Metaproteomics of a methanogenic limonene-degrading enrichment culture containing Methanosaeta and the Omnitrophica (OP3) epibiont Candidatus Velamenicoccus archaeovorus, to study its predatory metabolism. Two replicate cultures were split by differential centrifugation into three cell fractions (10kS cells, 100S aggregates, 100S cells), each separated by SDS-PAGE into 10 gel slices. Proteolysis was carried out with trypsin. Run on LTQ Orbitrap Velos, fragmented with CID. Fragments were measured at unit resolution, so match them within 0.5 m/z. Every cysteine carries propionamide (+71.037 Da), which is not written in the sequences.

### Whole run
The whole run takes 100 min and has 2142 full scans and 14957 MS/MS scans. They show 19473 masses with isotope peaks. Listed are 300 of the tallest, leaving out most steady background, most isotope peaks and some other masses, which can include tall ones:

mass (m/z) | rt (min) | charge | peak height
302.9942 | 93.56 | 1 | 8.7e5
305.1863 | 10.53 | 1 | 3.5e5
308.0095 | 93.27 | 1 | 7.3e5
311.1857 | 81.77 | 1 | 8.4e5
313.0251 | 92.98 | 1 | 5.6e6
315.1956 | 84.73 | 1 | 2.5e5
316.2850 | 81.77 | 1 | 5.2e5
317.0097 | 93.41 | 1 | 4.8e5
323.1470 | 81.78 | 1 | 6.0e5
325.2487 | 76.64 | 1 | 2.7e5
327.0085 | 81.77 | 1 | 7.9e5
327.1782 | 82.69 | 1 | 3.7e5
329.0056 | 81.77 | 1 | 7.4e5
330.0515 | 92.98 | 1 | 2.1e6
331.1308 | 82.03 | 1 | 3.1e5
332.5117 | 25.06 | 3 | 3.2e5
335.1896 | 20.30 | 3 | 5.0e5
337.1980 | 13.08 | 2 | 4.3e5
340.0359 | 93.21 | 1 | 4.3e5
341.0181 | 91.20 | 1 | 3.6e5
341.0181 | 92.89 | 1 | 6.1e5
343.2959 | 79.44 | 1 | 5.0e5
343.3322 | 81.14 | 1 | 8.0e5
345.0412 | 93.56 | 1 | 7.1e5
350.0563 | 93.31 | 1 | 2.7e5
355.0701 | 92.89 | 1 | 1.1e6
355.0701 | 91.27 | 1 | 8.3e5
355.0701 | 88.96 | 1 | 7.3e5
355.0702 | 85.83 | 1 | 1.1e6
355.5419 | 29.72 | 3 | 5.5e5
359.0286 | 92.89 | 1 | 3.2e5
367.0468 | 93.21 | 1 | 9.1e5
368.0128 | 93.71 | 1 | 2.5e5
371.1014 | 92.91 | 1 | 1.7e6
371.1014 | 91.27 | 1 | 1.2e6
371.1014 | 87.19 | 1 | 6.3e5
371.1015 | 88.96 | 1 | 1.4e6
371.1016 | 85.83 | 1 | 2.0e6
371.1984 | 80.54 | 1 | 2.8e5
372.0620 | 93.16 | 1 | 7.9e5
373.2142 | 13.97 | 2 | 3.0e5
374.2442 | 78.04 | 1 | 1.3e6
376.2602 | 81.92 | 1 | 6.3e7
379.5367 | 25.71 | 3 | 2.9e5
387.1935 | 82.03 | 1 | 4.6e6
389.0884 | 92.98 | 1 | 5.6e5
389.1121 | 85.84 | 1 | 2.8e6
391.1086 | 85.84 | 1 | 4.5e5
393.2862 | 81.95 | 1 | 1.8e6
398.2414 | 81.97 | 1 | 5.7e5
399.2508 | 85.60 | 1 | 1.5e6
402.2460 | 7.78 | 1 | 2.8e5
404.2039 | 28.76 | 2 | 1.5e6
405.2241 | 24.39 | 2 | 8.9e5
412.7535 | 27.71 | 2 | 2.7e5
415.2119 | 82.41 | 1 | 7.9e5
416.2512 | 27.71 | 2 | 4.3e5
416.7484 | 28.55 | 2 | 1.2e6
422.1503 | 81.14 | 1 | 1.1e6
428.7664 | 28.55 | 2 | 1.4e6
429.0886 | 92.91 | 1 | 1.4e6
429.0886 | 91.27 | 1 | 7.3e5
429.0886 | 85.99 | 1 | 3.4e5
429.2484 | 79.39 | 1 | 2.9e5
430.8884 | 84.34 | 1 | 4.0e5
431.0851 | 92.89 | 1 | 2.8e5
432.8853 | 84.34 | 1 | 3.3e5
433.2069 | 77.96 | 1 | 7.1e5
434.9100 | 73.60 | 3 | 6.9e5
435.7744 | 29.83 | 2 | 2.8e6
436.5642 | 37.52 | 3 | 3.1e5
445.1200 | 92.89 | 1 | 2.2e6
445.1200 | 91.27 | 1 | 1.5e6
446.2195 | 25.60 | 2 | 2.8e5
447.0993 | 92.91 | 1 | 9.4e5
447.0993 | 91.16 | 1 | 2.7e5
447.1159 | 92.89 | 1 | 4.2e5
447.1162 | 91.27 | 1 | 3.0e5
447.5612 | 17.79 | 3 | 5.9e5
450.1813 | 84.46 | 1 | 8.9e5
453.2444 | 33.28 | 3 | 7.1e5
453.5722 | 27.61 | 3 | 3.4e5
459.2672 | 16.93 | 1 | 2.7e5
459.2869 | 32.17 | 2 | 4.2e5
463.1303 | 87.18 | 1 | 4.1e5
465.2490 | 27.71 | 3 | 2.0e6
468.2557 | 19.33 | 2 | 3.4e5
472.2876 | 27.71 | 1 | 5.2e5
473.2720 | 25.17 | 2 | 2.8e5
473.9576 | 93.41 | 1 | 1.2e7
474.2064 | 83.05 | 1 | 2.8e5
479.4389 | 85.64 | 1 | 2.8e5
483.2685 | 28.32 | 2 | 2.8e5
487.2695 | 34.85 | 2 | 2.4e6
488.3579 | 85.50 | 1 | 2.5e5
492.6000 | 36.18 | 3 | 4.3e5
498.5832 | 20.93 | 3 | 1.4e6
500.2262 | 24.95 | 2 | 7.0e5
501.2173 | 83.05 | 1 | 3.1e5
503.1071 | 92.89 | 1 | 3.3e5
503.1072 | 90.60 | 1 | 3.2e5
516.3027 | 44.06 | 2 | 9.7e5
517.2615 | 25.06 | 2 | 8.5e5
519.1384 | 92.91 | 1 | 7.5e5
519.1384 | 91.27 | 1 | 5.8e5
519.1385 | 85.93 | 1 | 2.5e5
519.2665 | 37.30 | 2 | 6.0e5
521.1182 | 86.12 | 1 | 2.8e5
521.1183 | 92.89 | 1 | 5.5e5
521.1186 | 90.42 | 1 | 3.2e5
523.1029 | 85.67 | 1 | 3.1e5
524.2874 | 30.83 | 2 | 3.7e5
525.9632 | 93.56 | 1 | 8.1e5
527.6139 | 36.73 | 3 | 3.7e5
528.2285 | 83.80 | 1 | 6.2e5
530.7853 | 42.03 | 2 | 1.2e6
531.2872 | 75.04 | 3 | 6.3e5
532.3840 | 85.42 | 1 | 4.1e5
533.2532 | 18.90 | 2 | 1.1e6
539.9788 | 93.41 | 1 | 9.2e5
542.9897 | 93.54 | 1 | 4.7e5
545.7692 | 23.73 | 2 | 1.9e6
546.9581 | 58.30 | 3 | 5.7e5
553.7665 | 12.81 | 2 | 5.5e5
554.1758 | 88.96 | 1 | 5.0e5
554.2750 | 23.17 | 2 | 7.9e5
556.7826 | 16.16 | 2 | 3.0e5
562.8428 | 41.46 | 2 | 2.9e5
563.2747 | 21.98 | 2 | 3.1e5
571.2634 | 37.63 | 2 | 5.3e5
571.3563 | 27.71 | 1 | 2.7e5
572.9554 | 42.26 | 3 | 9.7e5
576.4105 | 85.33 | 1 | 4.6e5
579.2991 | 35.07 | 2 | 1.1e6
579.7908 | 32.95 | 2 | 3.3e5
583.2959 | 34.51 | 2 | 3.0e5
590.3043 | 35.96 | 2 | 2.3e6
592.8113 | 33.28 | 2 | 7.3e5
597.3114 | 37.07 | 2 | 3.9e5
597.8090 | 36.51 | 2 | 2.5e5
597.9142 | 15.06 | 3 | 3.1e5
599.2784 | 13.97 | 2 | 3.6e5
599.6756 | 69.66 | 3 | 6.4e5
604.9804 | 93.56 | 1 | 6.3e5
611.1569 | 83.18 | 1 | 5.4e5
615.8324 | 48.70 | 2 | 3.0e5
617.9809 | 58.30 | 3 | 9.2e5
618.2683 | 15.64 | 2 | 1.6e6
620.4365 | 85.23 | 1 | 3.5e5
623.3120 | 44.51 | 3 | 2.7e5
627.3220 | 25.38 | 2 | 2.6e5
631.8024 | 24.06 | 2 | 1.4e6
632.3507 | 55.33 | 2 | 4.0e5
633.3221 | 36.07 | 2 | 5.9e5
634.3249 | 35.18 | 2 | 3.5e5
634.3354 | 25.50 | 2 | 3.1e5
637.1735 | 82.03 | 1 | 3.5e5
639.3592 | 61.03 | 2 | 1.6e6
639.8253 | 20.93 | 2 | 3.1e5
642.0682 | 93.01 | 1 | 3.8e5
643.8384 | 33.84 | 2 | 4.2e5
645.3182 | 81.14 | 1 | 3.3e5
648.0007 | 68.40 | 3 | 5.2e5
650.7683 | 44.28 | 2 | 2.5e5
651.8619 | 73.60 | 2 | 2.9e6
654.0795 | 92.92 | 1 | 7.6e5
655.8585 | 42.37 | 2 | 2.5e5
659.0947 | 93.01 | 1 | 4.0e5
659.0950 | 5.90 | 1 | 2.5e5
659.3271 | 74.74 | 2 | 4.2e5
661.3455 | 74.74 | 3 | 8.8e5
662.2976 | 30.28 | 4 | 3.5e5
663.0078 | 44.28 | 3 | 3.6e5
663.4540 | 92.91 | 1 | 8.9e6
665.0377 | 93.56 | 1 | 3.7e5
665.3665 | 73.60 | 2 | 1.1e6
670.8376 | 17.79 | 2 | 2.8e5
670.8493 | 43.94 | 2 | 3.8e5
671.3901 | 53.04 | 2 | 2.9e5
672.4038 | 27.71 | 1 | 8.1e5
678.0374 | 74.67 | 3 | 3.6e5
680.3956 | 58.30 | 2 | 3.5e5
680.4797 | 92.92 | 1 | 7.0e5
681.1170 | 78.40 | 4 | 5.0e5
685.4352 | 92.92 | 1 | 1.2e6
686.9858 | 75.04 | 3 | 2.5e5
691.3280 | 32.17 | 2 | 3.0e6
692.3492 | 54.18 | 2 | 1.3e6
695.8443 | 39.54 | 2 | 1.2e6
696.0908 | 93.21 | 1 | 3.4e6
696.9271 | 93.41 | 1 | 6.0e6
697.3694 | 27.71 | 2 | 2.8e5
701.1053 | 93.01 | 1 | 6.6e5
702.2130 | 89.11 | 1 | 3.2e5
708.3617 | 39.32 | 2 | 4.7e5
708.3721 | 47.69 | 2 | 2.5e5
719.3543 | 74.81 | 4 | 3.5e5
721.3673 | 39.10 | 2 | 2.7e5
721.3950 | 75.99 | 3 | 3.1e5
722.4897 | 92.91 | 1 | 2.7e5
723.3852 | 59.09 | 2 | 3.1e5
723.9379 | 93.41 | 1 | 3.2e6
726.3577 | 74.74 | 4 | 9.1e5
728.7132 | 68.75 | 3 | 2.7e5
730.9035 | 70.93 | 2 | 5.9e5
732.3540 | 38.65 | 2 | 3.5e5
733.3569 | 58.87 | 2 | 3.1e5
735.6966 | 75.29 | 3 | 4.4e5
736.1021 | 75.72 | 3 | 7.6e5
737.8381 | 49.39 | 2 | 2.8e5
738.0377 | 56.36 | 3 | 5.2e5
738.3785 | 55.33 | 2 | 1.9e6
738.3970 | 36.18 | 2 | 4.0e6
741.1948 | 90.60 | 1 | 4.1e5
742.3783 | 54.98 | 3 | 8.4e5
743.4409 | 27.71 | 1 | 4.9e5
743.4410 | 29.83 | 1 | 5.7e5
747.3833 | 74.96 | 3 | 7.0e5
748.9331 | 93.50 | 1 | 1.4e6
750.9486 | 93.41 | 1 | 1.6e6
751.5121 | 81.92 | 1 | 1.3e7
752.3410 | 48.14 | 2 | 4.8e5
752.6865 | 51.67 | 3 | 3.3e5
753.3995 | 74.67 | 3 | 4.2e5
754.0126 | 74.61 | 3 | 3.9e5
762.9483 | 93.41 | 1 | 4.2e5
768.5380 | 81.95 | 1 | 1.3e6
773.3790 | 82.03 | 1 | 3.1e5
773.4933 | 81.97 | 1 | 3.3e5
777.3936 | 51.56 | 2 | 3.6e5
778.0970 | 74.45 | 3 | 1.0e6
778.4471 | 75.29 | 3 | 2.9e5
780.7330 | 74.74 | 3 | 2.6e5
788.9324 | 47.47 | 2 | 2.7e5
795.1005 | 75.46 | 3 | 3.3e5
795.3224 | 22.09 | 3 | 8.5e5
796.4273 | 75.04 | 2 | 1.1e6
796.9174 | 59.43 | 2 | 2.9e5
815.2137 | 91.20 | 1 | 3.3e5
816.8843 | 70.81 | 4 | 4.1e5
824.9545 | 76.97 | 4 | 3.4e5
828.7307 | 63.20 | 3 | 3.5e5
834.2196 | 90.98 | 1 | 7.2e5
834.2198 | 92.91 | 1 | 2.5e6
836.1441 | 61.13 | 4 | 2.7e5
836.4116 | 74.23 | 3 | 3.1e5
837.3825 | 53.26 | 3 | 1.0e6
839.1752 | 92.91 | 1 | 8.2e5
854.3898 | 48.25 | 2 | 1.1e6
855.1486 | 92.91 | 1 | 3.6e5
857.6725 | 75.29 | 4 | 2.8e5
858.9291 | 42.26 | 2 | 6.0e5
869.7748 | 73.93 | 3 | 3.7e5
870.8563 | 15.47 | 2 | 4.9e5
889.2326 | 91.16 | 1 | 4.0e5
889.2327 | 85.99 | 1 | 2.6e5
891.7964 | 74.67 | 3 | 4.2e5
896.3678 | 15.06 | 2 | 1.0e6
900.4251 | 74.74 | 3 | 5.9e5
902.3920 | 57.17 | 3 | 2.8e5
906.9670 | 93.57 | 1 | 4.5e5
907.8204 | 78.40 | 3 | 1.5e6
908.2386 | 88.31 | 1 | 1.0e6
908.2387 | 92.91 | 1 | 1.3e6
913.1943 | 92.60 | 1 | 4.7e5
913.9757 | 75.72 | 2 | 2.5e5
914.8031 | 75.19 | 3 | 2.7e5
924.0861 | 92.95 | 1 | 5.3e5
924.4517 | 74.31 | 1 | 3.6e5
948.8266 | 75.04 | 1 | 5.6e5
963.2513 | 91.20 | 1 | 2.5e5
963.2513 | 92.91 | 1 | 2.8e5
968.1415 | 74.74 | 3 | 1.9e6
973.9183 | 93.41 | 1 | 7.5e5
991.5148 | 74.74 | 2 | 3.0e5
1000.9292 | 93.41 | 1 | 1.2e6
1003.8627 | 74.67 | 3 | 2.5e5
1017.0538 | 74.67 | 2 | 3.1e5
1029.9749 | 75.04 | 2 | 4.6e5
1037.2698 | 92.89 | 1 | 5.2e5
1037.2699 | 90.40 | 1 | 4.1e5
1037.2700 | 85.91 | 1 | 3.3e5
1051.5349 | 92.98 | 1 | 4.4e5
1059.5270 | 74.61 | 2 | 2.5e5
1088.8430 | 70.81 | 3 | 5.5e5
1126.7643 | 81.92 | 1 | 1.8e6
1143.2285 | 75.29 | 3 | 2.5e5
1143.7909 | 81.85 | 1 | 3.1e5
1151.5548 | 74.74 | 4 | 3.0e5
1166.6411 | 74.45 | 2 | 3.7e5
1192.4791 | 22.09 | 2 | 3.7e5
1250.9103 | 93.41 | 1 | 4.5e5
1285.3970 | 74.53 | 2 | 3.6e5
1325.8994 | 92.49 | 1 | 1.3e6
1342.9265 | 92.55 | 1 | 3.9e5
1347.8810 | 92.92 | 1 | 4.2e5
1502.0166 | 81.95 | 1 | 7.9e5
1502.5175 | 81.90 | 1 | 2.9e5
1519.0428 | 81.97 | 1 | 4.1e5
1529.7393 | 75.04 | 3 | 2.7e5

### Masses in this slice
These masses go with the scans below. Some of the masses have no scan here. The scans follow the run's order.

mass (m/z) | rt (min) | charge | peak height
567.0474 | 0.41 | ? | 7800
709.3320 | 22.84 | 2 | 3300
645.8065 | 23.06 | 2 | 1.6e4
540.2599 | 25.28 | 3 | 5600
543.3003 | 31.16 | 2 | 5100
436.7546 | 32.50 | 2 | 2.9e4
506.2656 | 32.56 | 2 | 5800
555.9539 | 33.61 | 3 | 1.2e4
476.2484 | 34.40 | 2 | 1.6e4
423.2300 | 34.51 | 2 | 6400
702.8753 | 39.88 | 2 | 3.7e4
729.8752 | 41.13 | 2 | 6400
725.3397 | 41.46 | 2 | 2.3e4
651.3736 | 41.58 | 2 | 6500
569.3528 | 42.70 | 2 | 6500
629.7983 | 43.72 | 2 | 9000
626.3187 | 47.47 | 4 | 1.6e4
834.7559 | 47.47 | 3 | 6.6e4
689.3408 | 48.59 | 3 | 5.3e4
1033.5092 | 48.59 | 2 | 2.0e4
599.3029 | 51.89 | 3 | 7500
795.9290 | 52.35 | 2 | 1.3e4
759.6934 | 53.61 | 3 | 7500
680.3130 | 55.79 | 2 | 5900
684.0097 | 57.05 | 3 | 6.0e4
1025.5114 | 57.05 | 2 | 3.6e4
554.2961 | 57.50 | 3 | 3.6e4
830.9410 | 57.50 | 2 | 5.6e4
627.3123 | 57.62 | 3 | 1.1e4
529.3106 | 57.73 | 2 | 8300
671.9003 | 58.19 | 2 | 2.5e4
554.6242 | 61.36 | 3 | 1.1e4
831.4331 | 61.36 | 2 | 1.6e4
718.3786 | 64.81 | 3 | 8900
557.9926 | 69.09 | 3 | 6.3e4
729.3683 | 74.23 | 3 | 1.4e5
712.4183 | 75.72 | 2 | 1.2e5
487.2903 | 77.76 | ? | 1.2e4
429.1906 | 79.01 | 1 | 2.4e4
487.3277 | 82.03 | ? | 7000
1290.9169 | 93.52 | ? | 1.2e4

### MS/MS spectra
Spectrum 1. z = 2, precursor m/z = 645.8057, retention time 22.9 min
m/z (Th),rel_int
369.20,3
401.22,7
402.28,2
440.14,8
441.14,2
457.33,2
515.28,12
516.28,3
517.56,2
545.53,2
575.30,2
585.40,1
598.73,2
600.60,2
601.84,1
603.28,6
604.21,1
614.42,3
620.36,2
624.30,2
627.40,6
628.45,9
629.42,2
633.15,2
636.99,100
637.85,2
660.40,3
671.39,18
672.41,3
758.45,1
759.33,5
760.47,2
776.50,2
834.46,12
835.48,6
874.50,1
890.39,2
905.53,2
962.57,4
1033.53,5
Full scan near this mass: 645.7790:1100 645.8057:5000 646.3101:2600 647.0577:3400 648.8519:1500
Best hit: QEAGAYGVNPER (confidence 99%)
What each peak is:
m/z 401.22: y3
m/z 515.28: y4
m/z 614.42: y5
m/z 671.39: y6
m/z 834.46: y7
m/z 905.53: y8
m/z 962.57: y9
m/z 1033.53: y10
m/z 369.20: b4-NH3
m/z 440.14: b5-NH3
m/z 603.28: b6-NH3
m/z 660.40: b7-NH3
m/z 759.33: b8-NH3
m/z 636.99: parent-H2O(2+)
m/z 402.28: y3 M+1
m/z 441.14: b5-NH3 M+1
m/z 516.28: y4 M+1
m/z 604.21: b6-NH3 M+1
m/z 672.41: y6 M+1
m/z 760.47: b8-NH3 M+1
m/z 835.48: y7 M+1

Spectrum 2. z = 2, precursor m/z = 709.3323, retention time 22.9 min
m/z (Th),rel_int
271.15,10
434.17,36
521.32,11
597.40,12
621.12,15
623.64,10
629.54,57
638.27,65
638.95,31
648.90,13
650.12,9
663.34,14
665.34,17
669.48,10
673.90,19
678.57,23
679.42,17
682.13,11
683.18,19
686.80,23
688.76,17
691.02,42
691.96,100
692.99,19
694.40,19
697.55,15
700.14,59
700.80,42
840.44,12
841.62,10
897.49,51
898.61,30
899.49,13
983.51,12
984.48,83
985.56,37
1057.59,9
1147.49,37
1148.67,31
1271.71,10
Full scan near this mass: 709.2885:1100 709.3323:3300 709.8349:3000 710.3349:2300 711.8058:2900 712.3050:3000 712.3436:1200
Best hit: AAQYSGNEYSVTK (confidence 99%)
What each peak is:
m/z 597.40: y5
m/z 840.44: y7
m/z 897.49: y8
m/z 984.48: y9
m/z 1147.49: y10
m/z 638.27: y11(2+)
m/z 673.90: y12(2+)
m/z 271.15: b3
m/z 521.32: b5
m/z 1271.71: b12
m/z 434.17: y4 or b4
m/z 700.14: parent-H2O(2+)
m/z 898.61: y8 M+1
m/z 985.56: y9 M+1
m/z 1148.67: y10 M+1

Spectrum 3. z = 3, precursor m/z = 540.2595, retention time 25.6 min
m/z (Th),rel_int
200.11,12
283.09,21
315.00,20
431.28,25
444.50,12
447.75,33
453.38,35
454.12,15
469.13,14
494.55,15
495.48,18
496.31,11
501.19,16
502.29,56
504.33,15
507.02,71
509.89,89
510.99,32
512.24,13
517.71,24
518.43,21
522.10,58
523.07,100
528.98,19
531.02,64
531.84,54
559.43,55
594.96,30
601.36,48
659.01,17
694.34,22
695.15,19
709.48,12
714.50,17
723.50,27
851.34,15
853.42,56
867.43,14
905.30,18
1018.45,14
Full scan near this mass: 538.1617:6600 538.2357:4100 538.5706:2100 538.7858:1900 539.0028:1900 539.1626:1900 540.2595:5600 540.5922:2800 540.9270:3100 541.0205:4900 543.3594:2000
Best hit: YHEM[Oxidation]EAQIVAQAGR (confidence 98%)
What each peak is:
m/z 431.28: y4
m/z 502.29: y5
m/z 601.36: y6
m/z 714.50: y7
m/z 522.10: y10(2+)
m/z 905.30: b7
m/z 453.38: b7(2+)
m/z 1018.45: b8
m/z 509.89: b8(2+)
m/z 559.43: b9(2+)
m/z 594.96: b10(2+)
m/z 659.01: b11(2+)
m/z 694.34: b12(2+)
m/z 283.09: b2-H2O
m/z 501.19: b8-NH3(2+) or b8-H2O(2+)

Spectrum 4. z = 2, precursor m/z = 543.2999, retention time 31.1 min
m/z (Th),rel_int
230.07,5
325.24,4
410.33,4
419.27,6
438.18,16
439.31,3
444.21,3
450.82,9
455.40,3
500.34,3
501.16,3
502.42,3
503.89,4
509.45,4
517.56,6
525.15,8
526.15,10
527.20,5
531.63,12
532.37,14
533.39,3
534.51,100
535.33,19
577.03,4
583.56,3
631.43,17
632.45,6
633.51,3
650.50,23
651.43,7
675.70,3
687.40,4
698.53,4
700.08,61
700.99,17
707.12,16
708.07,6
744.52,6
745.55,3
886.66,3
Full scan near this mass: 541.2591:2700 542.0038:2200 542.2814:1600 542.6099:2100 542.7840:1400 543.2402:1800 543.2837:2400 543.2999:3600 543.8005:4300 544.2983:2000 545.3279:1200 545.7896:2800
Best hit: QAAAIVLEDR (confidence 99%)
What each peak is:
m/z 419.27: y3
m/z 532.37: y4
m/z 631.43: y5
m/z 744.52: y6
m/z 886.66: y8
m/z 455.40: b5
m/z 325.24: b4-NH3
m/z 438.18: b5-NH3
m/z 650.50: b7-NH3
m/z 534.51: parent-H2O(2+)
m/z 439.31: b5-NH3 M+1
m/z 533.39: y4 M+1
m/z 632.45: y5 M+1
m/z 651.43: b7-NH3 M+1
m/z 745.55: y6 M+1

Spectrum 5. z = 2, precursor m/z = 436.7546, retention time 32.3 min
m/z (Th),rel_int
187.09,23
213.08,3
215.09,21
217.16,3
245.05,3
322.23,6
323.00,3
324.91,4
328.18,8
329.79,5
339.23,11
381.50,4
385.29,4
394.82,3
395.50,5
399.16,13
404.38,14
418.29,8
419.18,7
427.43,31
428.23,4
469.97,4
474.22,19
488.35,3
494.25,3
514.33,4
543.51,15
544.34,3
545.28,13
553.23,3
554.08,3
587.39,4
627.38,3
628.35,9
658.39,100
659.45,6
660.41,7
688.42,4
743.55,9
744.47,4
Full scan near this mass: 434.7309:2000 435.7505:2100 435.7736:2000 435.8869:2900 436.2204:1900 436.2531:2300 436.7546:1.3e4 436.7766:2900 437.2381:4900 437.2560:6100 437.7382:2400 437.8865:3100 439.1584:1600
Best hit: not identified

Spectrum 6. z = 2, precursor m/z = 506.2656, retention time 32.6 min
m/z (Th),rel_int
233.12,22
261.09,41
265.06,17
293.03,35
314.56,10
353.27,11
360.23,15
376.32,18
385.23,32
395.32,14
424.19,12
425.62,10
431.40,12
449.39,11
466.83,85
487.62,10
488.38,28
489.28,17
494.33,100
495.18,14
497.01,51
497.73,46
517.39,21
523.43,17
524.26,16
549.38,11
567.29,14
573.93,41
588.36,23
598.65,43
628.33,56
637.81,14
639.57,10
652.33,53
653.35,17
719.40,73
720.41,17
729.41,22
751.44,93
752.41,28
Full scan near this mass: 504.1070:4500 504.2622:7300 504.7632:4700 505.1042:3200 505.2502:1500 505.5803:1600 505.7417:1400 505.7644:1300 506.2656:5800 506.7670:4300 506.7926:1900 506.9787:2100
Best hit: IFVQEYGR (confidence 99%)
What each peak is:
m/z 395.32: y3
m/z 652.33: y5
m/z 751.44: y6
m/z 376.32: y6(2+)
m/z 261.09: b2
m/z 360.23: b3
m/z 488.38: b4
m/z 233.12: a2
m/z 497.01: parent-H2O(2+)
m/z 653.35: y5 M+1
m/z 752.41: y6 M+1

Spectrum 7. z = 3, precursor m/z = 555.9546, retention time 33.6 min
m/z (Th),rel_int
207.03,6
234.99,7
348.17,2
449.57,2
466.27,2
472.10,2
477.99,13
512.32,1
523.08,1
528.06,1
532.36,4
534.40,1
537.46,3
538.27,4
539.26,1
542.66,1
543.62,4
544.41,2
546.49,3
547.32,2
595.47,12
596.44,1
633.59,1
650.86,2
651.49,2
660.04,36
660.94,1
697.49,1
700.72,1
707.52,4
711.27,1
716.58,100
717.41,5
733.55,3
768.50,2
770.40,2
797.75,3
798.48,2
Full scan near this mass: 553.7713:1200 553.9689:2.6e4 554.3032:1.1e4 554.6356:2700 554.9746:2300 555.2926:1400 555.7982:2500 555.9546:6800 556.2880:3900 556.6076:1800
Best hit: AYIESGTYHTSPLVK (confidence 90%)
What each peak is:
m/z 595.47: y11(2+)
m/z 660.04: y12(2+)
m/z 716.58: y13(2+)
m/z 477.99: y13(3+)
m/z 532.36: y14(3+)
m/z 234.99: b2
m/z 348.17: b3
m/z 650.86: y12-H2O(2+)
m/z 707.52: y13-H2O(2+)
m/z 207.03: a2

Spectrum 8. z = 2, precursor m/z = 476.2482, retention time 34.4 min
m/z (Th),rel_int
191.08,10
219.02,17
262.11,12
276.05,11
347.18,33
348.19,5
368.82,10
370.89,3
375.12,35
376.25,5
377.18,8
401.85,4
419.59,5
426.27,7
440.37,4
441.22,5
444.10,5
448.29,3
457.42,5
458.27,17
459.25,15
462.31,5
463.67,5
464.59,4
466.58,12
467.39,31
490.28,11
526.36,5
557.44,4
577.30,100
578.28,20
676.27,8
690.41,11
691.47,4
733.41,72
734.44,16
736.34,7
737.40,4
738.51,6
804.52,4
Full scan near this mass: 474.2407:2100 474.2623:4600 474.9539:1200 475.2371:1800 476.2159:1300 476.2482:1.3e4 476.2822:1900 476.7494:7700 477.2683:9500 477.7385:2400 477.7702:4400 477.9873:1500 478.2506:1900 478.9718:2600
Best hit: FAGVSIDSR (confidence 99%)
What each peak is:
m/z 262.11: y2
m/z 377.18: y3
m/z 490.28: y4
m/z 577.30: y5
m/z 676.27: y6
m/z 733.41: y7
m/z 804.52: y8
m/z 219.02: b2
m/z 276.05: b3
m/z 375.12: b4
m/z 462.31: b5
m/z 690.41: b7
m/z 444.10: b5-H2O
m/z 557.44: b6-H2O
m/z 191.08: a2
m/z 467.39: parent-H2O(2+)
m/z 376.25: b4 M+1
m/z 578.28: y5 M+1
m/z 691.47: b7 M+1
m/z 734.44: y7 M+1

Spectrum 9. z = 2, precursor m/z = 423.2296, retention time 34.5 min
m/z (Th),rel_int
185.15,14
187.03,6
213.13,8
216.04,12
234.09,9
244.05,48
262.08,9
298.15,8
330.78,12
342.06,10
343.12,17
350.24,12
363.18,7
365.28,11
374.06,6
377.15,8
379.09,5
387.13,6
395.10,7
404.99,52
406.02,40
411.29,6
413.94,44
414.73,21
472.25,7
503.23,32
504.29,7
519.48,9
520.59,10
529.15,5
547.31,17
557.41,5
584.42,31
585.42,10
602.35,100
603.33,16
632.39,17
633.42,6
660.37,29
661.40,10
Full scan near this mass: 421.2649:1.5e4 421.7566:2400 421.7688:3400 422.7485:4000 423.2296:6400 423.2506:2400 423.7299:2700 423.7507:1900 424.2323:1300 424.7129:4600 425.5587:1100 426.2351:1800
Best hit: GWVELNK (confidence 85%)
What each peak is:
m/z 374.06: y3
m/z 503.23: y4
m/z 602.35: y5
m/z 244.05: b2
m/z 343.12: b3
m/z 472.25: b4
m/z 216.04: a2
m/z 413.94: parent-H2O(2+)
m/z 504.29: y4 M+1
m/z 603.33: y5 M+1

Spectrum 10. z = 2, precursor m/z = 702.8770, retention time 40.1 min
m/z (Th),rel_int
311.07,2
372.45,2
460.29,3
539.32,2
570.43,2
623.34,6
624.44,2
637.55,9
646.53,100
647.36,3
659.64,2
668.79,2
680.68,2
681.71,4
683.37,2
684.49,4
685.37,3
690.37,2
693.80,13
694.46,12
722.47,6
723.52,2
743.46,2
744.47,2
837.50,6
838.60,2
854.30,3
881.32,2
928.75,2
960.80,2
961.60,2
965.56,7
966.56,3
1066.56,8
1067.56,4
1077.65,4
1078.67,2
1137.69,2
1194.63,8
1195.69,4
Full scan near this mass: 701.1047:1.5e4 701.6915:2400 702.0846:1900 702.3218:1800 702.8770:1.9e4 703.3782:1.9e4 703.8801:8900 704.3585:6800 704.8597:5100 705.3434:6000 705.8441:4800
Best hit: IPGATQDVYTIAR (confidence 99%)
What each peak is:
m/z 460.29: y4
m/z 623.34: y5
m/z 722.47: y6
m/z 837.50: y7
m/z 965.56: y8
m/z 1066.56: y9
m/z 1194.63: y11
m/z 646.53: y12(2+)
m/z 683.37: b7
m/z 637.55: y12-H2O(2+)
m/z 693.80: parent-H2O(2+)
m/z 624.44: y5 M+1
m/z 723.52: y6 M+1
m/z 838.60: y7 M+1
m/z 966.56: y8 M+1
m/z 1067.56: y9 M+1
m/z 1195.69: y11 M+1

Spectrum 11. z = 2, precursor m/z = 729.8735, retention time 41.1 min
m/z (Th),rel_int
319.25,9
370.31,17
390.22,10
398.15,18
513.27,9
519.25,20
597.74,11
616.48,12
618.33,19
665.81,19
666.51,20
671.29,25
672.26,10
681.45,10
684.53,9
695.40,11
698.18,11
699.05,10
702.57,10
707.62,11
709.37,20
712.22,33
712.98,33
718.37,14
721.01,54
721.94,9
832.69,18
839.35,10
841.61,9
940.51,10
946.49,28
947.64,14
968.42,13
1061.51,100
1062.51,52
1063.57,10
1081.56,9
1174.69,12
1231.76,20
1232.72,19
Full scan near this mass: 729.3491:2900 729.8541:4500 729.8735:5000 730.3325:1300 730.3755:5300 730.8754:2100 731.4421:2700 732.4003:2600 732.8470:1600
Best hit: AGVGIDNVDVEAATK (confidence 99%)
What each peak is:
m/z 319.25: y3
m/z 390.22: y4
m/z 519.25: y5
m/z 618.33: y6
m/z 832.69: y8
m/z 946.49: y9
m/z 1061.51: y10
m/z 1174.69: y11
m/z 1231.76: y12
m/z 616.48: y12(2+)
m/z 665.81: y13(2+)
m/z 398.15: b5
m/z 513.27: b6
m/z 940.51: b10
m/z 709.37: b8-NH3
m/z 370.31: a5
m/z 721.01: parent-H2O(2+)
m/z 947.64: y9 M+1
m/z 1062.51: y10 M+1
m/z 1232.72: y12 M+1

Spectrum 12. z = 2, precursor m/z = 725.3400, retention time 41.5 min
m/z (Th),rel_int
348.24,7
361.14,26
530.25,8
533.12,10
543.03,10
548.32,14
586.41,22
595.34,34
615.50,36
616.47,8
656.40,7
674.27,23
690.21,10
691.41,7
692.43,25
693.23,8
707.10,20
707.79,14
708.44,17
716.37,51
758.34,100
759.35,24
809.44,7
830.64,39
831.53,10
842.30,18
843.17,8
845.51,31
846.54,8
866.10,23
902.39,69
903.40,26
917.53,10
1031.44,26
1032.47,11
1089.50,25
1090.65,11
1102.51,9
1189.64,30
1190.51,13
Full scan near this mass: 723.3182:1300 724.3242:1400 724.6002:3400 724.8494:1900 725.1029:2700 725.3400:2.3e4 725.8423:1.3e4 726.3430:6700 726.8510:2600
Best hit: FLSAEGSPQGDWR (confidence 99%)
What each peak is:
m/z 361.14: y2
m/z 533.12: y4
m/z 758.34: y6
m/z 845.51: y7
m/z 902.39: y8
m/z 1031.44: y9
m/z 1102.51: y10
m/z 1189.64: y11
m/z 595.34: y11(2+)
m/z 348.24: b3
m/z 548.32: b5
m/z 692.43: b7
m/z 917.53: b9
m/z 1089.50: b11
m/z 586.41: y11-H2O(2+)
m/z 530.25: b5-H2O
m/z 674.27: b7-H2O
m/z 716.37: parent-H2O(2+)
m/z 693.23: b7 M+1
m/z 759.35: y6 M+1
m/z 846.54: y7 M+1
m/z 903.40: y8 M+1
m/z 1032.47: y9 M+1
m/z 1090.65: b11 M+1
m/z 1190.51: y11 M+1

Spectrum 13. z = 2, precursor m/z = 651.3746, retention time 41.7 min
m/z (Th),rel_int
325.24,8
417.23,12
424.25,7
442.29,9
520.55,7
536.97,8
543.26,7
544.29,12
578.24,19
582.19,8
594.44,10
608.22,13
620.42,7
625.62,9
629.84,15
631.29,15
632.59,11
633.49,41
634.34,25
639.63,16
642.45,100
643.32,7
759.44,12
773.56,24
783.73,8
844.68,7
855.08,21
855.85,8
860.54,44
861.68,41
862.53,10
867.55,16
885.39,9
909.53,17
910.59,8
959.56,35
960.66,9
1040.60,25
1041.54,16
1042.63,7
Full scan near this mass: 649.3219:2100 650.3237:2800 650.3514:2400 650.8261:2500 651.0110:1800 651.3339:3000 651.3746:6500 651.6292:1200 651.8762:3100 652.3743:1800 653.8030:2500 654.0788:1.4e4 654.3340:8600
Best hit: AGTIVTQTLIER (confidence 99%)
What each peak is:
m/z 417.23: y3
m/z 631.29: y5
m/z 759.44: y6
m/z 860.54: y7
m/z 959.56: y8
m/z 536.97: y9(2+)
m/z 442.29: b5
m/z 543.26: b6
m/z 885.39: b9
m/z 325.24: b4-H2O
m/z 424.25: b5-H2O
m/z 867.55: b9-H2O
m/z 642.45: parent-H2O(2+)
m/z 960.66: y8 M+1

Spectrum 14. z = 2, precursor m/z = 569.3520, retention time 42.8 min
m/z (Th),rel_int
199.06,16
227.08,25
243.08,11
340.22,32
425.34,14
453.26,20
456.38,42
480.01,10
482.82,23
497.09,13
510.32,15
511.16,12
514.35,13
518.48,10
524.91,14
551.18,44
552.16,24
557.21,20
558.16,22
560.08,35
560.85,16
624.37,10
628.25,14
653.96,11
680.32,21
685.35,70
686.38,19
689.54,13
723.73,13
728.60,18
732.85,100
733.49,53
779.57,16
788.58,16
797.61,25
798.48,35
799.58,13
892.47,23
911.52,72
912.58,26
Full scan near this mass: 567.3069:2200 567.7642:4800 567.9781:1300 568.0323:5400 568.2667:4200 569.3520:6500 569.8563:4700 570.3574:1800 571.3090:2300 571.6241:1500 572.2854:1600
Best hit: IILIGNPNVGK (confidence 99%)
What each peak is:
m/z 514.35: y5
m/z 628.25: y6
m/z 685.35: y7
m/z 798.48: y8
m/z 911.52: y9
m/z 456.38: y9(2+)
m/z 227.08: b2
m/z 340.22: b3
m/z 453.26: b4
m/z 510.32: b5
m/z 624.37: b6
m/z 199.06: a2
m/z 425.34: a4
m/z 560.08: parent-H2O(2+)
m/z 686.38: y7 M+1
m/z 799.58: y8 M+1
m/z 912.58: y9 M+1

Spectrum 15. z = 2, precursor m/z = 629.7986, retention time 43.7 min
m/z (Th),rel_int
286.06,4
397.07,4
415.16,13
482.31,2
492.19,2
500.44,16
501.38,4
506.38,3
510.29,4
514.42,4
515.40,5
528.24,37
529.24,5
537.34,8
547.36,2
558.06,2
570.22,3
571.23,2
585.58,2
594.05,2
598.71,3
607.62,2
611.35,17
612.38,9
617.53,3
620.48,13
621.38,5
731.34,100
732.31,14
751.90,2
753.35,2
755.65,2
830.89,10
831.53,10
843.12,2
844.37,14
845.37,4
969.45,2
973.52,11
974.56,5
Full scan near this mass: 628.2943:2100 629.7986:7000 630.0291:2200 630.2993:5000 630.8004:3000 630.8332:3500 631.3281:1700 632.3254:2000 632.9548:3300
Best hit: DGIEIPGATDDR (confidence 90%)
What each peak is:
m/z 731.34: y7
m/z 844.37: y8
m/z 973.52: y9
m/z 286.06: b3
m/z 415.16: b4
m/z 528.24: b5
m/z 753.35: b8
m/z 969.45: b10
m/z 397.07: b4-H2O
m/z 510.29: b5-H2O
m/z 620.48: parent-H2O(2+)
m/z 529.24: b5 M+1
m/z 732.31: y7 M+1
m/z 845.37: y8 M+1
m/z 974.56: y9 M+1

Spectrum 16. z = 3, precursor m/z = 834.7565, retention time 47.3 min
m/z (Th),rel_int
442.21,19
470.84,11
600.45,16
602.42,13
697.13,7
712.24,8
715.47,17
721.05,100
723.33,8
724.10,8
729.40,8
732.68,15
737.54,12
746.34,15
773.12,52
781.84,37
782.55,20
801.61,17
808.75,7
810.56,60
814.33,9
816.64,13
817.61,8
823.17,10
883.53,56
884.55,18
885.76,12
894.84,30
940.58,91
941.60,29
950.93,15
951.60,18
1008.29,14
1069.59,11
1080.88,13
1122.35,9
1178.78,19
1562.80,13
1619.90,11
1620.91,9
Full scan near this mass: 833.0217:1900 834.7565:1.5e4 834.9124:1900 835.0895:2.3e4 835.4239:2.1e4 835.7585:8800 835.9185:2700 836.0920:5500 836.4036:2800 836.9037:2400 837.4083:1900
Best hit: AAVTGDTVGDPYKDTAGPAINPMIK (confidence 90%)
What each peak is:
m/z 602.42: y5
m/z 715.47: y6
m/z 883.53: y8
m/z 940.58: y9
m/z 470.84: y9(2+)
m/z 808.75: y15(2+)
m/z 1080.88: y21(2+)
m/z 721.05: y21(3+)
m/z 746.34: b15(2+)
m/z 1562.80: b16
m/z 781.84: b16(2+)
m/z 1619.90: b17
m/z 810.56: b17(2+)
m/z 950.93: b20(2+)
m/z 1008.29: b21(2+)
m/z 1178.78: b24(2+)
m/z 737.54: b15-H2O(2+)
m/z 773.12: b16-H2O(2+)
m/z 801.61: b17-H2O(2+)
m/z 894.84: y17(2+) or b19(2+)
m/z 1122.35: b23(2+) or y22-H2O(2+)
m/z 884.55: y8 M+1
m/z 941.60: y9 M+1
m/z 1620.91: b17 M+1

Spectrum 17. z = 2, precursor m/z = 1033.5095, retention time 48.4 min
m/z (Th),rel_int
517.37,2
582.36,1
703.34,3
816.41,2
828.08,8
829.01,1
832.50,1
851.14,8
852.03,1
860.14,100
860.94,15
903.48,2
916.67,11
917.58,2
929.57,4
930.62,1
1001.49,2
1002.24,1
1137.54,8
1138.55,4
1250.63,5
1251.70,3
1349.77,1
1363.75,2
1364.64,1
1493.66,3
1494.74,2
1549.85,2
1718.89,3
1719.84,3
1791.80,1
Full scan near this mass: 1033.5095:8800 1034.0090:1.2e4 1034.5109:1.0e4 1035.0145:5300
Best hit: YAIPQGSVISM[Oxidation]AEGEEIQK (confidence 99%)
What each peak is:
m/z 517.37: y4
m/z 703.34: y6
m/z 832.50: y7
m/z 903.48: y8
m/z 1137.54: y10
m/z 1250.63: y11
m/z 1493.66: y14
m/z 1718.89: y16
m/z 860.14: y16(2+)
m/z 916.67: y17(2+)
m/z 816.41: b8
m/z 929.57: b9
m/z 1363.75: b13
m/z 1549.85: b15
m/z 851.14: y16-H2O(2+)
m/z 930.62: b9 M+1
m/z 1138.55: y10 M+1
m/z 1251.70: y11 M+1
m/z 1364.64: b13 M+1
m/z 1494.74: y14 M+1
m/z 1719.84: y16 M+1

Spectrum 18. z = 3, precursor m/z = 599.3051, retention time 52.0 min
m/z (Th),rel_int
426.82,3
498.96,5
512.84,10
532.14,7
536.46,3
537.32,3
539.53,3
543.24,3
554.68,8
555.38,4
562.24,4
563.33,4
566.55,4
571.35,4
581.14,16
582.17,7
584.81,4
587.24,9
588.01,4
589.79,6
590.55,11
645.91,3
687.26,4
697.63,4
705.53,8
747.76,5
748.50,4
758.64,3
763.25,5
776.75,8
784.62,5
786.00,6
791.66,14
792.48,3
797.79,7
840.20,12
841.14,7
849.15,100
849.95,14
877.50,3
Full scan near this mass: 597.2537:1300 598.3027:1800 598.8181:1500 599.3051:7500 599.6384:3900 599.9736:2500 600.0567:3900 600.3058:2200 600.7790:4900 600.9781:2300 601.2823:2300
Best hit: VN[Deamidated]GDTITLESFDEKVK (confidence 35%)
What each peak is:
m/z 705.53: y12(2+)
m/z 791.66: y14(2+)
m/z 849.15: y15(2+)

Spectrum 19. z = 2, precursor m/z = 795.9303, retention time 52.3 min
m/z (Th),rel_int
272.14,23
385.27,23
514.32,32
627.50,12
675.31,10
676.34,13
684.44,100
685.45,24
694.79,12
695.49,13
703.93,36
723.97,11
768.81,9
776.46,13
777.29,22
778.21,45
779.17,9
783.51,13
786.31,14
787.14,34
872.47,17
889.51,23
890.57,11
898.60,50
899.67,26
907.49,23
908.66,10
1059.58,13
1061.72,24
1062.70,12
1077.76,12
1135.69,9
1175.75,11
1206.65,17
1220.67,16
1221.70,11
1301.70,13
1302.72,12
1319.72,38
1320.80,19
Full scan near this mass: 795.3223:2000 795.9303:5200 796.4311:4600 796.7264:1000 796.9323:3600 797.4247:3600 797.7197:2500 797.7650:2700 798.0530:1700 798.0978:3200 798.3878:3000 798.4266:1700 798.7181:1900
Best hit: LASGSNYTIGLEIPR (confidence 99%)
What each peak is:
m/z 385.27: y3
m/z 514.32: y4
m/z 627.50: y5
m/z 684.44: y6
m/z 898.60: y8
m/z 1061.72: y9
m/z 1175.75: y10
m/z 1319.72: y12
m/z 703.93: y13(2+)
m/z 907.49: b9
m/z 1206.65: b12
m/z 675.31: b7-H2O
m/z 676.34: b7-NH3
m/z 776.46: b8-H2O
m/z 777.29: b8-NH3
m/z 889.51: b9-H2O
m/z 1059.58: b11-H2O
m/z 272.14: y2 or b3
m/z 1301.70: b13-H2O or y12-H2O
m/z 787.14: parent-H2O(2+)
m/z 685.45: y6 M+1
m/z 890.57: b9-H2O M+1
m/z 899.67: y8 M+1
m/z 908.66: b9 M+1
m/z 1062.70: y9 M+1
m/z 1320.80: y12 M+1

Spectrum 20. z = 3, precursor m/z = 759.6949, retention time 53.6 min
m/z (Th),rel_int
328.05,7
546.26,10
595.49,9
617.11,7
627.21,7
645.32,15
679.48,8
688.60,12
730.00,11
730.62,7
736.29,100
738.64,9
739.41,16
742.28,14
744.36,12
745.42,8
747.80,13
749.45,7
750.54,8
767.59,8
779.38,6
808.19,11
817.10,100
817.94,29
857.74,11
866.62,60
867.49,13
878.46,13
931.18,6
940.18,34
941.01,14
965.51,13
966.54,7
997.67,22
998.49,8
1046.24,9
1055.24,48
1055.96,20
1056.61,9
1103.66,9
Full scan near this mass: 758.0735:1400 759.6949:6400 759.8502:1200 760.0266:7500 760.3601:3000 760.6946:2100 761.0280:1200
Best hit: APDDFVVGTGESHSVQEFVEK (confidence 99%)
What each peak is:
m/z 779.38: y6
m/z 878.46: y7
m/z 965.51: y8
m/z 595.49: y10(2+)
m/z 688.60: y12(2+)
m/z 767.59: y14(2+)
m/z 817.10: y15(2+)
m/z 866.62: y16(2+)
m/z 940.18: y17(2+)
m/z 997.67: y18(2+)
m/z 1055.24: y19(2+)
m/z 1103.66: y20(2+)
m/z 736.29: y20(3+)
m/z 546.26: b5
m/z 645.32: b6
m/z 744.36: b7
m/z 679.48: y12-H2O(2+)
m/z 931.18: y17-H2O(2+)
m/z 1046.24: y19-H2O(2+)
m/z 730.00: y13-H2O(2+) or y20-H2O(3+)
m/z 966.54: y8 M+1

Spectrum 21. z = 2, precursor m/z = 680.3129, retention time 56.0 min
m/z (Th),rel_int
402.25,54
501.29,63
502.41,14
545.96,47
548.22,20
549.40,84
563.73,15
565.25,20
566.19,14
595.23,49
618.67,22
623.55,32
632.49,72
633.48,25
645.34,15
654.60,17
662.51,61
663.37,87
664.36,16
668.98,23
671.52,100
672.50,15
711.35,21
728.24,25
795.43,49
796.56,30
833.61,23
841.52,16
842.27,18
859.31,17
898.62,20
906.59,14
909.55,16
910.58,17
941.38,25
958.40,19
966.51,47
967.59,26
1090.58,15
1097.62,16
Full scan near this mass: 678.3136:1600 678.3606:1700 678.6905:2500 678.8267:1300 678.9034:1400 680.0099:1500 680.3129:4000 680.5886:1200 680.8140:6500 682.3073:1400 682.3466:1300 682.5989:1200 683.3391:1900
Best hit: FDMGNYMVQVR (confidence 99%)
What each peak is:
m/z 402.25: y3
m/z 501.29: y4
m/z 632.49: y5
m/z 795.43: y6
m/z 909.55: y7
m/z 966.51: y8
m/z 1097.62: y9
m/z 549.40: y9(2+)
m/z 565.25: b5
m/z 728.24: b6
m/z 859.31: b7
m/z 958.40: b8
m/z 548.22: b5-NH3
m/z 711.35: b6-NH3
m/z 842.27: b7-NH3
m/z 941.38: b8-NH3
m/z 671.52: parent-H2O(2+)
m/z 502.41: y4 M+1
m/z 633.48: y5 M+1
m/z 796.56: y6 M+1
m/z 967.59: y8 M+1

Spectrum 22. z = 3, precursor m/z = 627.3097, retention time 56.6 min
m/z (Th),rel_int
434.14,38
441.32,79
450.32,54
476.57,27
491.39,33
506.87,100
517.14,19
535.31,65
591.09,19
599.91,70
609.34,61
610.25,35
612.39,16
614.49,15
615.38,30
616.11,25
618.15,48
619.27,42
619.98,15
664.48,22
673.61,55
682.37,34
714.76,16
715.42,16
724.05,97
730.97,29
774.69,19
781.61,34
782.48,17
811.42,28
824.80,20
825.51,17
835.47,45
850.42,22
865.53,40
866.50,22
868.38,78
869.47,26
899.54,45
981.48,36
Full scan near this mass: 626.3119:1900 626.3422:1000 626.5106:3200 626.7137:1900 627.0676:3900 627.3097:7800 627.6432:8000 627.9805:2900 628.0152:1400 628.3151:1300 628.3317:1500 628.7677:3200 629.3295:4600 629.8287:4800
Best hit: RQDVEATVIGEFTDSGR (confidence 99%)
What each peak is:
m/z 434.14: y4
m/z 535.31: y5
m/z 682.37: y6
m/z 811.42: y7
m/z 868.38: y8
m/z 981.48: y9
m/z 491.39: y9(2+)
m/z 899.54: b8
m/z 450.32: b8(2+)
m/z 506.87: b9(2+)
m/z 599.91: b11(2+)
m/z 673.61: b12(2+)
m/z 724.05: b13(2+)
m/z 781.61: b14(2+)
m/z 824.80: b15(2+)
m/z 850.42: y8-H2O
m/z 591.09: b11-H2O(2+) or y11(2+)
m/z 869.47: y8 M+1

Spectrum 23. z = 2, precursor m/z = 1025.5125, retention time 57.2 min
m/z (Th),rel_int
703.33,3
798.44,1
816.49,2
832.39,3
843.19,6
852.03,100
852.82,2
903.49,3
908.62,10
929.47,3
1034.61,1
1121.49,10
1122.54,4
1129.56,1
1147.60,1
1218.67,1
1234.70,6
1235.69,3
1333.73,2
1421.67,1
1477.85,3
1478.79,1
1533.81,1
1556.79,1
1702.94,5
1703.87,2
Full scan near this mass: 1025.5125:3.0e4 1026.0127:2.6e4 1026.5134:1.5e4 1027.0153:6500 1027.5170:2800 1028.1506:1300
Compared with scan 17, the neutral mass is about 15.99 Da lighter. Recurring here: scan 17's b8, b9, y6, y7 and y8. Moved by the same mass: that scan's b15 to 1533.81, y10 to 1121.49, y11 to 1234.70, y14 to 1477.85, y16 to 1702.94.
Best hit: YAIPQGSVISMAEGEEIQK (confidence 99%)
What each peak is:
m/z 703.33: y6
m/z 832.39: y7
m/z 903.49: y8
m/z 1121.49: y10
m/z 1234.70: y11
m/z 1333.73: y12
m/z 1477.85: y14
m/z 1702.94: y16
m/z 852.03: y16(2+)
m/z 908.62: y17(2+)
m/z 816.49: b8
m/z 929.47: b9
m/z 1147.60: b11
m/z 1218.67: b12
m/z 1533.81: b15
m/z 843.19: y16-H2O(2+)
m/z 798.44: b8-H2O
m/z 1122.54: y10 M+1
m/z 1235.69: y11 M+1
m/z 1478.79: y14 M+1
m/z 1703.87: y16 M+1

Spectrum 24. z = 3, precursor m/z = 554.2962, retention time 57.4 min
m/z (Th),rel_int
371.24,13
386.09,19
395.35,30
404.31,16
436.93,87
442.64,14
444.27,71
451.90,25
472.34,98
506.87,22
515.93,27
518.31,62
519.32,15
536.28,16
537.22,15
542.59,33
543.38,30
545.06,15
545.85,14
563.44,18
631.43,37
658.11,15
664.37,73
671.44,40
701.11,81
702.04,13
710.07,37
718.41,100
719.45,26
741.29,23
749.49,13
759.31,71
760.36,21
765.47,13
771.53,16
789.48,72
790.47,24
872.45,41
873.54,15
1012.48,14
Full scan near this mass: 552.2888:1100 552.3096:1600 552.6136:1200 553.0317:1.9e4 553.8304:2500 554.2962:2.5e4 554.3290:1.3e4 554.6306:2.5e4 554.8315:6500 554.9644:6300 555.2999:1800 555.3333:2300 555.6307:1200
Best hit: LEGSVDSAIASLNGSIK (confidence 90%)
What each peak is:
m/z 404.31: y4
m/z 518.31: y5
m/z 631.43: y6
m/z 718.41: y7
m/z 789.48: y8
m/z 395.35: y8(2+)
m/z 451.90: y9(2+)
m/z 710.07: y15(2+)
m/z 759.31: b8
m/z 872.45: b9
m/z 436.93: b9(2+)
m/z 472.34: b10(2+)
m/z 515.93: b11(2+)
m/z 658.11: b14(2+)
m/z 765.47: y16-H2O(2+)
m/z 371.24: b8-H2O(2+)
m/z 1012.48: b11-H2O
m/z 506.87: b11-H2O(2+)
m/z 563.44: b12-H2O(2+)
m/z 701.11: b15(2+) or y15-H2O(2+)
m/z 519.32: y5 M+1
m/z 719.45: y7 M+1
m/z 760.36: b8 M+1
m/z 790.47: y8 M+1
m/z 873.54: b9 M+1

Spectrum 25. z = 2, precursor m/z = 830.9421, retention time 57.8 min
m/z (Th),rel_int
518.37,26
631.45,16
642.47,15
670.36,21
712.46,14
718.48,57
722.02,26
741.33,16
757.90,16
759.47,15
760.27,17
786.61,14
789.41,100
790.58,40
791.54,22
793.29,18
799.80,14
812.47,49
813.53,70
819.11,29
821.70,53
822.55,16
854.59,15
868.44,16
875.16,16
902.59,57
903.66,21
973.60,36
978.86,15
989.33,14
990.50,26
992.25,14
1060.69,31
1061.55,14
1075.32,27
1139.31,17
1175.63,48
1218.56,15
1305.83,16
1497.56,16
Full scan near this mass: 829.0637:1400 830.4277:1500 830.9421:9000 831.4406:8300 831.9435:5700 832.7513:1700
Same neutral mass as scan 24, at another charge and at about the same time. Recurring here: scan 24's b8, y5, y6, y7 and y8.
Best hit: LEGSVDSAIASLNGSIK (confidence 99%)
What each peak is:
m/z 518.37: y5
m/z 631.45: y6
m/z 718.48: y7
m/z 789.41: y8
m/z 902.59: y9
m/z 973.60: y10
m/z 1060.69: y11
m/z 1175.63: y12
m/z 759.47: b8
m/z 670.36: b7-H2O
m/z 741.33: b8-H2O
m/z 821.70: parent-H2O(2+)
m/z 790.58: y8 M+1
m/z 903.66: y9 M+1
m/z 1061.55: y11 M+1

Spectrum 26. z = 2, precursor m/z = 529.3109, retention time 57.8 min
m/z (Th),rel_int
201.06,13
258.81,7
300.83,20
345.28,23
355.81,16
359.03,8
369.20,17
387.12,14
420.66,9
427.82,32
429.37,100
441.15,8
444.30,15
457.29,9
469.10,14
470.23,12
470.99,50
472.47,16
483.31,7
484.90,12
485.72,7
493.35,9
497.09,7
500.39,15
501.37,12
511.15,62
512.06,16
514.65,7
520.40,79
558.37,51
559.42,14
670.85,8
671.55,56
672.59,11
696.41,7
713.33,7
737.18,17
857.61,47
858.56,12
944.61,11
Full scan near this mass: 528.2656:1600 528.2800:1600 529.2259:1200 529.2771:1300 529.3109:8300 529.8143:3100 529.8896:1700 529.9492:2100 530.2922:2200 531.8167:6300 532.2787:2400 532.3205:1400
Best hit: LSWINVGLR (confidence 99%)
What each peak is:
m/z 345.28: y3
m/z 444.30: y4
m/z 558.37: y5
m/z 671.55: y6
m/z 857.61: y7
m/z 429.37: y7(2+)
m/z 944.61: y8
m/z 201.06: b2
m/z 387.12: b3
m/z 500.39: b4
m/z 713.33: b6
m/z 369.20: b3-H2O
m/z 483.31: b4-NH3
m/z 696.41: b6-NH3
m/z 359.03: a3
m/z 520.40: parent-H2O(2+)
m/z 559.42: y5 M+1
m/z 672.59: y6 M+1
m/z 858.56: y7 M+1

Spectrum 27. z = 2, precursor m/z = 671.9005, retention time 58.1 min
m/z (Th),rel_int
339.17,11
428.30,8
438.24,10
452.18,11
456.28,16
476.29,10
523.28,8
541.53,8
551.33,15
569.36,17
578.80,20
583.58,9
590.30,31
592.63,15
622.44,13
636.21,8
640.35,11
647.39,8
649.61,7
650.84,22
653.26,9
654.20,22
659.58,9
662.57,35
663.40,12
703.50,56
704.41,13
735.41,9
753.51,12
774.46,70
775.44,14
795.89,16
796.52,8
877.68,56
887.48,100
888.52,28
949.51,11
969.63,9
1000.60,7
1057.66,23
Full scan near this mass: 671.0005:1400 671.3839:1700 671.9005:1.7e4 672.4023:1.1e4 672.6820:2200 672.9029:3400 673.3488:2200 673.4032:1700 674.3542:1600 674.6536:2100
Best hit: VSVGIIALNDTLK (confidence 99%)
What each peak is:
m/z 476.29: y4
m/z 590.30: y5
m/z 703.50: y6
m/z 774.46: y7
m/z 887.48: y8
m/z 1000.60: y9
m/z 1057.66: y10
m/z 578.80: y11(2+)
m/z 456.28: b5
m/z 569.36: b6
m/z 640.35: b7
m/z 753.51: b8
m/z 438.24: b5-H2O
m/z 551.33: b6-H2O
m/z 735.41: b8-H2O
m/z 428.30: a5
m/z 622.44: b7-H2O or y12(2+)
m/z 662.57: parent-H2O(2+)
m/z 704.41: y6 M+1
m/z 775.44: y7 M+1
m/z 888.52: y8 M+1

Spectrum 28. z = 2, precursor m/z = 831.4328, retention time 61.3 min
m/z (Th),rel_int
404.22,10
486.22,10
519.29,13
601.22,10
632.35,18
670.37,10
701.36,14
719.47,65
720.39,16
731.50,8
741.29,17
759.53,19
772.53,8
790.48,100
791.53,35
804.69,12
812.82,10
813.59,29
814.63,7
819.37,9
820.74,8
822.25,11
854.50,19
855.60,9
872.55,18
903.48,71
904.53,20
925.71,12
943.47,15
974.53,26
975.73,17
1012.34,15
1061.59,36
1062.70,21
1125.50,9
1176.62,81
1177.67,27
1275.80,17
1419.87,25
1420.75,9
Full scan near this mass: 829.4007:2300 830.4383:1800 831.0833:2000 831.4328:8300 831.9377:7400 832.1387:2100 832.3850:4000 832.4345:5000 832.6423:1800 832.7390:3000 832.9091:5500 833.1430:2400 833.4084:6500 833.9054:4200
Best hit: LEGSVDSAIASLN[Deamidated]GSIK (confidence 95%)
What each peak is:
m/z 404.22: y4
m/z 519.29: y5
m/z 632.35: y6
m/z 719.47: y7
m/z 790.48: y8
m/z 903.48: y9
m/z 974.53: y10
m/z 1061.59: y11
m/z 1176.62: y12
m/z 1275.80: y13
m/z 1419.87: y15
m/z 486.22: b5
m/z 601.22: b6
m/z 872.55: b9
m/z 943.47: b10
m/z 772.53: y8-H2O
m/z 670.37: b7-H2O
m/z 741.29: b8-H2O
m/z 854.50: b9-H2O
m/z 1125.50: b12-H2O
m/z 731.50: a8
m/z 701.36: y7-H2O or y15-H2O(2+)
m/z 822.25: parent-H2O(2+)
m/z 720.39: y7 M+1
m/z 791.53: y8 M+1
m/z 855.60: b9-H2O M+1
m/z 904.53: y9 M+1
m/z 1062.70: y11 M+1
m/z 1177.67: y12 M+1
m/z 1420.75: y15 M+1

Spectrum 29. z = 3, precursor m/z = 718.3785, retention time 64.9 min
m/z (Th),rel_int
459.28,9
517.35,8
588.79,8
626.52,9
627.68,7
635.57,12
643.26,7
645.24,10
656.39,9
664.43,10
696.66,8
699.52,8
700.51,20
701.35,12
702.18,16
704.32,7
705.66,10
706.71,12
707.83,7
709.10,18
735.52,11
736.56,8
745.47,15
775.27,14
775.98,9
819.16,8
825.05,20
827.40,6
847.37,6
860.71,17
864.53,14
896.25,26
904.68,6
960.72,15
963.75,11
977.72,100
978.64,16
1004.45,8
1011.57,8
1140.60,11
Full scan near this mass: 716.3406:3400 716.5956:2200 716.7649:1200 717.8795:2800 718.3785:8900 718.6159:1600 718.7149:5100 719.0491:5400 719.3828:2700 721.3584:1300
Best hit: AQYAAVTDREAIEAFGLLSK (confidence 99%)
What each peak is:
m/z 517.35: y5
m/z 664.43: y6
m/z 735.52: y7
m/z 864.53: y8
m/z 825.05: y15(2+)
m/z 860.71: y16(2+)
m/z 896.25: y17(2+)
m/z 588.79: b11(2+)
m/z 645.24: b12(2+)
m/z 745.47: b14(2+)
m/z 819.16: b15(2+)
m/z 847.37: b16(2+)
m/z 960.72: b18(2+)
m/z 977.72: y9 or y18(2+)

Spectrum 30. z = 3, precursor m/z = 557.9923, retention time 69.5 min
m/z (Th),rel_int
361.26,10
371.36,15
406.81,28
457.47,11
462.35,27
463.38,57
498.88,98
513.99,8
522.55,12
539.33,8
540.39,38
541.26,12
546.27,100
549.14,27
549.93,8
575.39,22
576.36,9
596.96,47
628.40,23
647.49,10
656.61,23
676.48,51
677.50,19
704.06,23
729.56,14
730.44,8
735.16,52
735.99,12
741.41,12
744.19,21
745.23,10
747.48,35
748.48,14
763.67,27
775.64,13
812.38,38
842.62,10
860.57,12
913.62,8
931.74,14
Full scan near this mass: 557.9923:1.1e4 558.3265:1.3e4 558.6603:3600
Best hit: unidentified

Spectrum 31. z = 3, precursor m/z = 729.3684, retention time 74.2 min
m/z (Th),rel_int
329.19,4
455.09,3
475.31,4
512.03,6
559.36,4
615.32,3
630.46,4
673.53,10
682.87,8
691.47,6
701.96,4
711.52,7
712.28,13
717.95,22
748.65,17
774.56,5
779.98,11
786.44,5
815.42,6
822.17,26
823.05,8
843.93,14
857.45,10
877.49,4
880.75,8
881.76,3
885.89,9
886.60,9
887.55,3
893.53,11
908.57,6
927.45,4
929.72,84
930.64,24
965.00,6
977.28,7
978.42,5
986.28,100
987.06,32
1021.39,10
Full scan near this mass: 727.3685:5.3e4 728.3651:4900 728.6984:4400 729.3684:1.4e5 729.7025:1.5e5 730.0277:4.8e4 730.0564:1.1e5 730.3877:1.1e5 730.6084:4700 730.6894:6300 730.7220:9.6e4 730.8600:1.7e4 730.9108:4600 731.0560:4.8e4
Best hit: SQLSQFMDQVNPLAELTHK (confidence 90%)
What each peak is:
m/z 908.57: y8
m/z 512.03: y9(2+)
m/z 682.87: y12(2+)
m/z 748.65: y13(2+)
m/z 822.17: y14(2+)
m/z 885.89: y15(2+)
m/z 929.72: y16(2+)
m/z 986.28: y17(2+)
m/z 329.19: b3
m/z 691.47: b6

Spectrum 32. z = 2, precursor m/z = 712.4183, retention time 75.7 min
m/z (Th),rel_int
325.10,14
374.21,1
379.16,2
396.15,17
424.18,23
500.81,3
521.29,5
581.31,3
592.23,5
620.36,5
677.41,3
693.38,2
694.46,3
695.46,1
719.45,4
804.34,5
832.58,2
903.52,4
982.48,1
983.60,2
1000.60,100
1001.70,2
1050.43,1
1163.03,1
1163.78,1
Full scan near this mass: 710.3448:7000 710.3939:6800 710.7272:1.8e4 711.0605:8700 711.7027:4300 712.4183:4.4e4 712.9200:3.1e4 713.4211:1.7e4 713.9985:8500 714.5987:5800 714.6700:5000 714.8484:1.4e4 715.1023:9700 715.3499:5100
Best hit: [Gln->pyro-Glu]-QVNVPAIVVFLNK (confidence 99%)
What each peak is:
m/z 374.21: y3
m/z 620.36: y5
m/z 719.45: y6
m/z 1000.60: y9
m/z 500.81: y9(2+)
m/z 325.10: b3
m/z 424.18: b4
m/z 592.23: b6
m/z 804.34: b8
m/z 396.15: a4
m/z 677.41: a7
m/z 1001.70: y9 M+1

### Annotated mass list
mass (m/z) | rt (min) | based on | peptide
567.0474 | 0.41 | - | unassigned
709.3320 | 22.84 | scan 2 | AAQYSGNEYSVTK
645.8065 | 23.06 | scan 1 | QEAGAYGVNPER
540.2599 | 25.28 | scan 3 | YHEM[Oxidation]EAQIVAQAGR
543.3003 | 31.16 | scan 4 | QAAAIVLEDR
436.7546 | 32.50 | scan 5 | unassigned
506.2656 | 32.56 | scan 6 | IFVQEYGR
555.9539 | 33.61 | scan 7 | AYIESGTYHTSPLVK
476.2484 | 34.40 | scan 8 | FAGVSIDSR
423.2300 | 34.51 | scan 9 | GWVELNK
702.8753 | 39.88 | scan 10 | IPGATQDVYTIAR
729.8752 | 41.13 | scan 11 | AGVGIDNVDVEAATK
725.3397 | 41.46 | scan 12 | FLSAEGSPQGDWR
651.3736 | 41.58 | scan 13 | AGTIVTQTLIER
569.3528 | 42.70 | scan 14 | IILIGNPNVGK
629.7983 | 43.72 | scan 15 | DGIEIPGATDDR
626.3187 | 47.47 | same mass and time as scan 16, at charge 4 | AAVTGDTVGDPYKDTAGPAINPMIK
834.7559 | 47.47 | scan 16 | AAVTGDTVGDPYKDTAGPAINPMIK
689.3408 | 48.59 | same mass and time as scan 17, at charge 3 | YAIPQGSVISM[Oxidation]AEGEEIQK
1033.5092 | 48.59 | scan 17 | YAIPQGSVISM[Oxidation]AEGEEIQK
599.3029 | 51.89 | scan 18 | VN[Deamidated]GDTITLESFDEKVK (only a guess)
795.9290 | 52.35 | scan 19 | LASGSNYTIGLEIPR
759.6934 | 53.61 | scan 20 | APDDFVVGTGESHSVQEFVEK
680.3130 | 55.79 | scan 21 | FDMGNYMVQVR
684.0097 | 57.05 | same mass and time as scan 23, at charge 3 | YAIPQGSVISMAEGEEIQK
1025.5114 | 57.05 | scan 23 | YAIPQGSVISMAEGEEIQK
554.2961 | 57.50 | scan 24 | LEGSVDSAIASLNGSIK
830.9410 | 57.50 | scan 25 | LEGSVDSAIASLNGSIK
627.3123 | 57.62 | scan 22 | RQDVEATVIGEFTDSGR
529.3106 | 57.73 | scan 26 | LSWINVGLR
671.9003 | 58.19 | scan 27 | VSVGIIALNDTLK
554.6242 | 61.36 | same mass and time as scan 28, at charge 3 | LEGSVDSAIASLN[Deamidated]GSIK
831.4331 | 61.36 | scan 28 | LEGSVDSAIASLN[Deamidated]GSIK
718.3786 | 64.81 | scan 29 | AQYAAVTDREAIEAFGLLSK
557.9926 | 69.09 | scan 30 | unassigned
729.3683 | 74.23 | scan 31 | SQLSQFMDQVNPLAELTHK
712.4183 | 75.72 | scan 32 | [Gln->pyro-Glu]-QVNVPAIVVFLNK
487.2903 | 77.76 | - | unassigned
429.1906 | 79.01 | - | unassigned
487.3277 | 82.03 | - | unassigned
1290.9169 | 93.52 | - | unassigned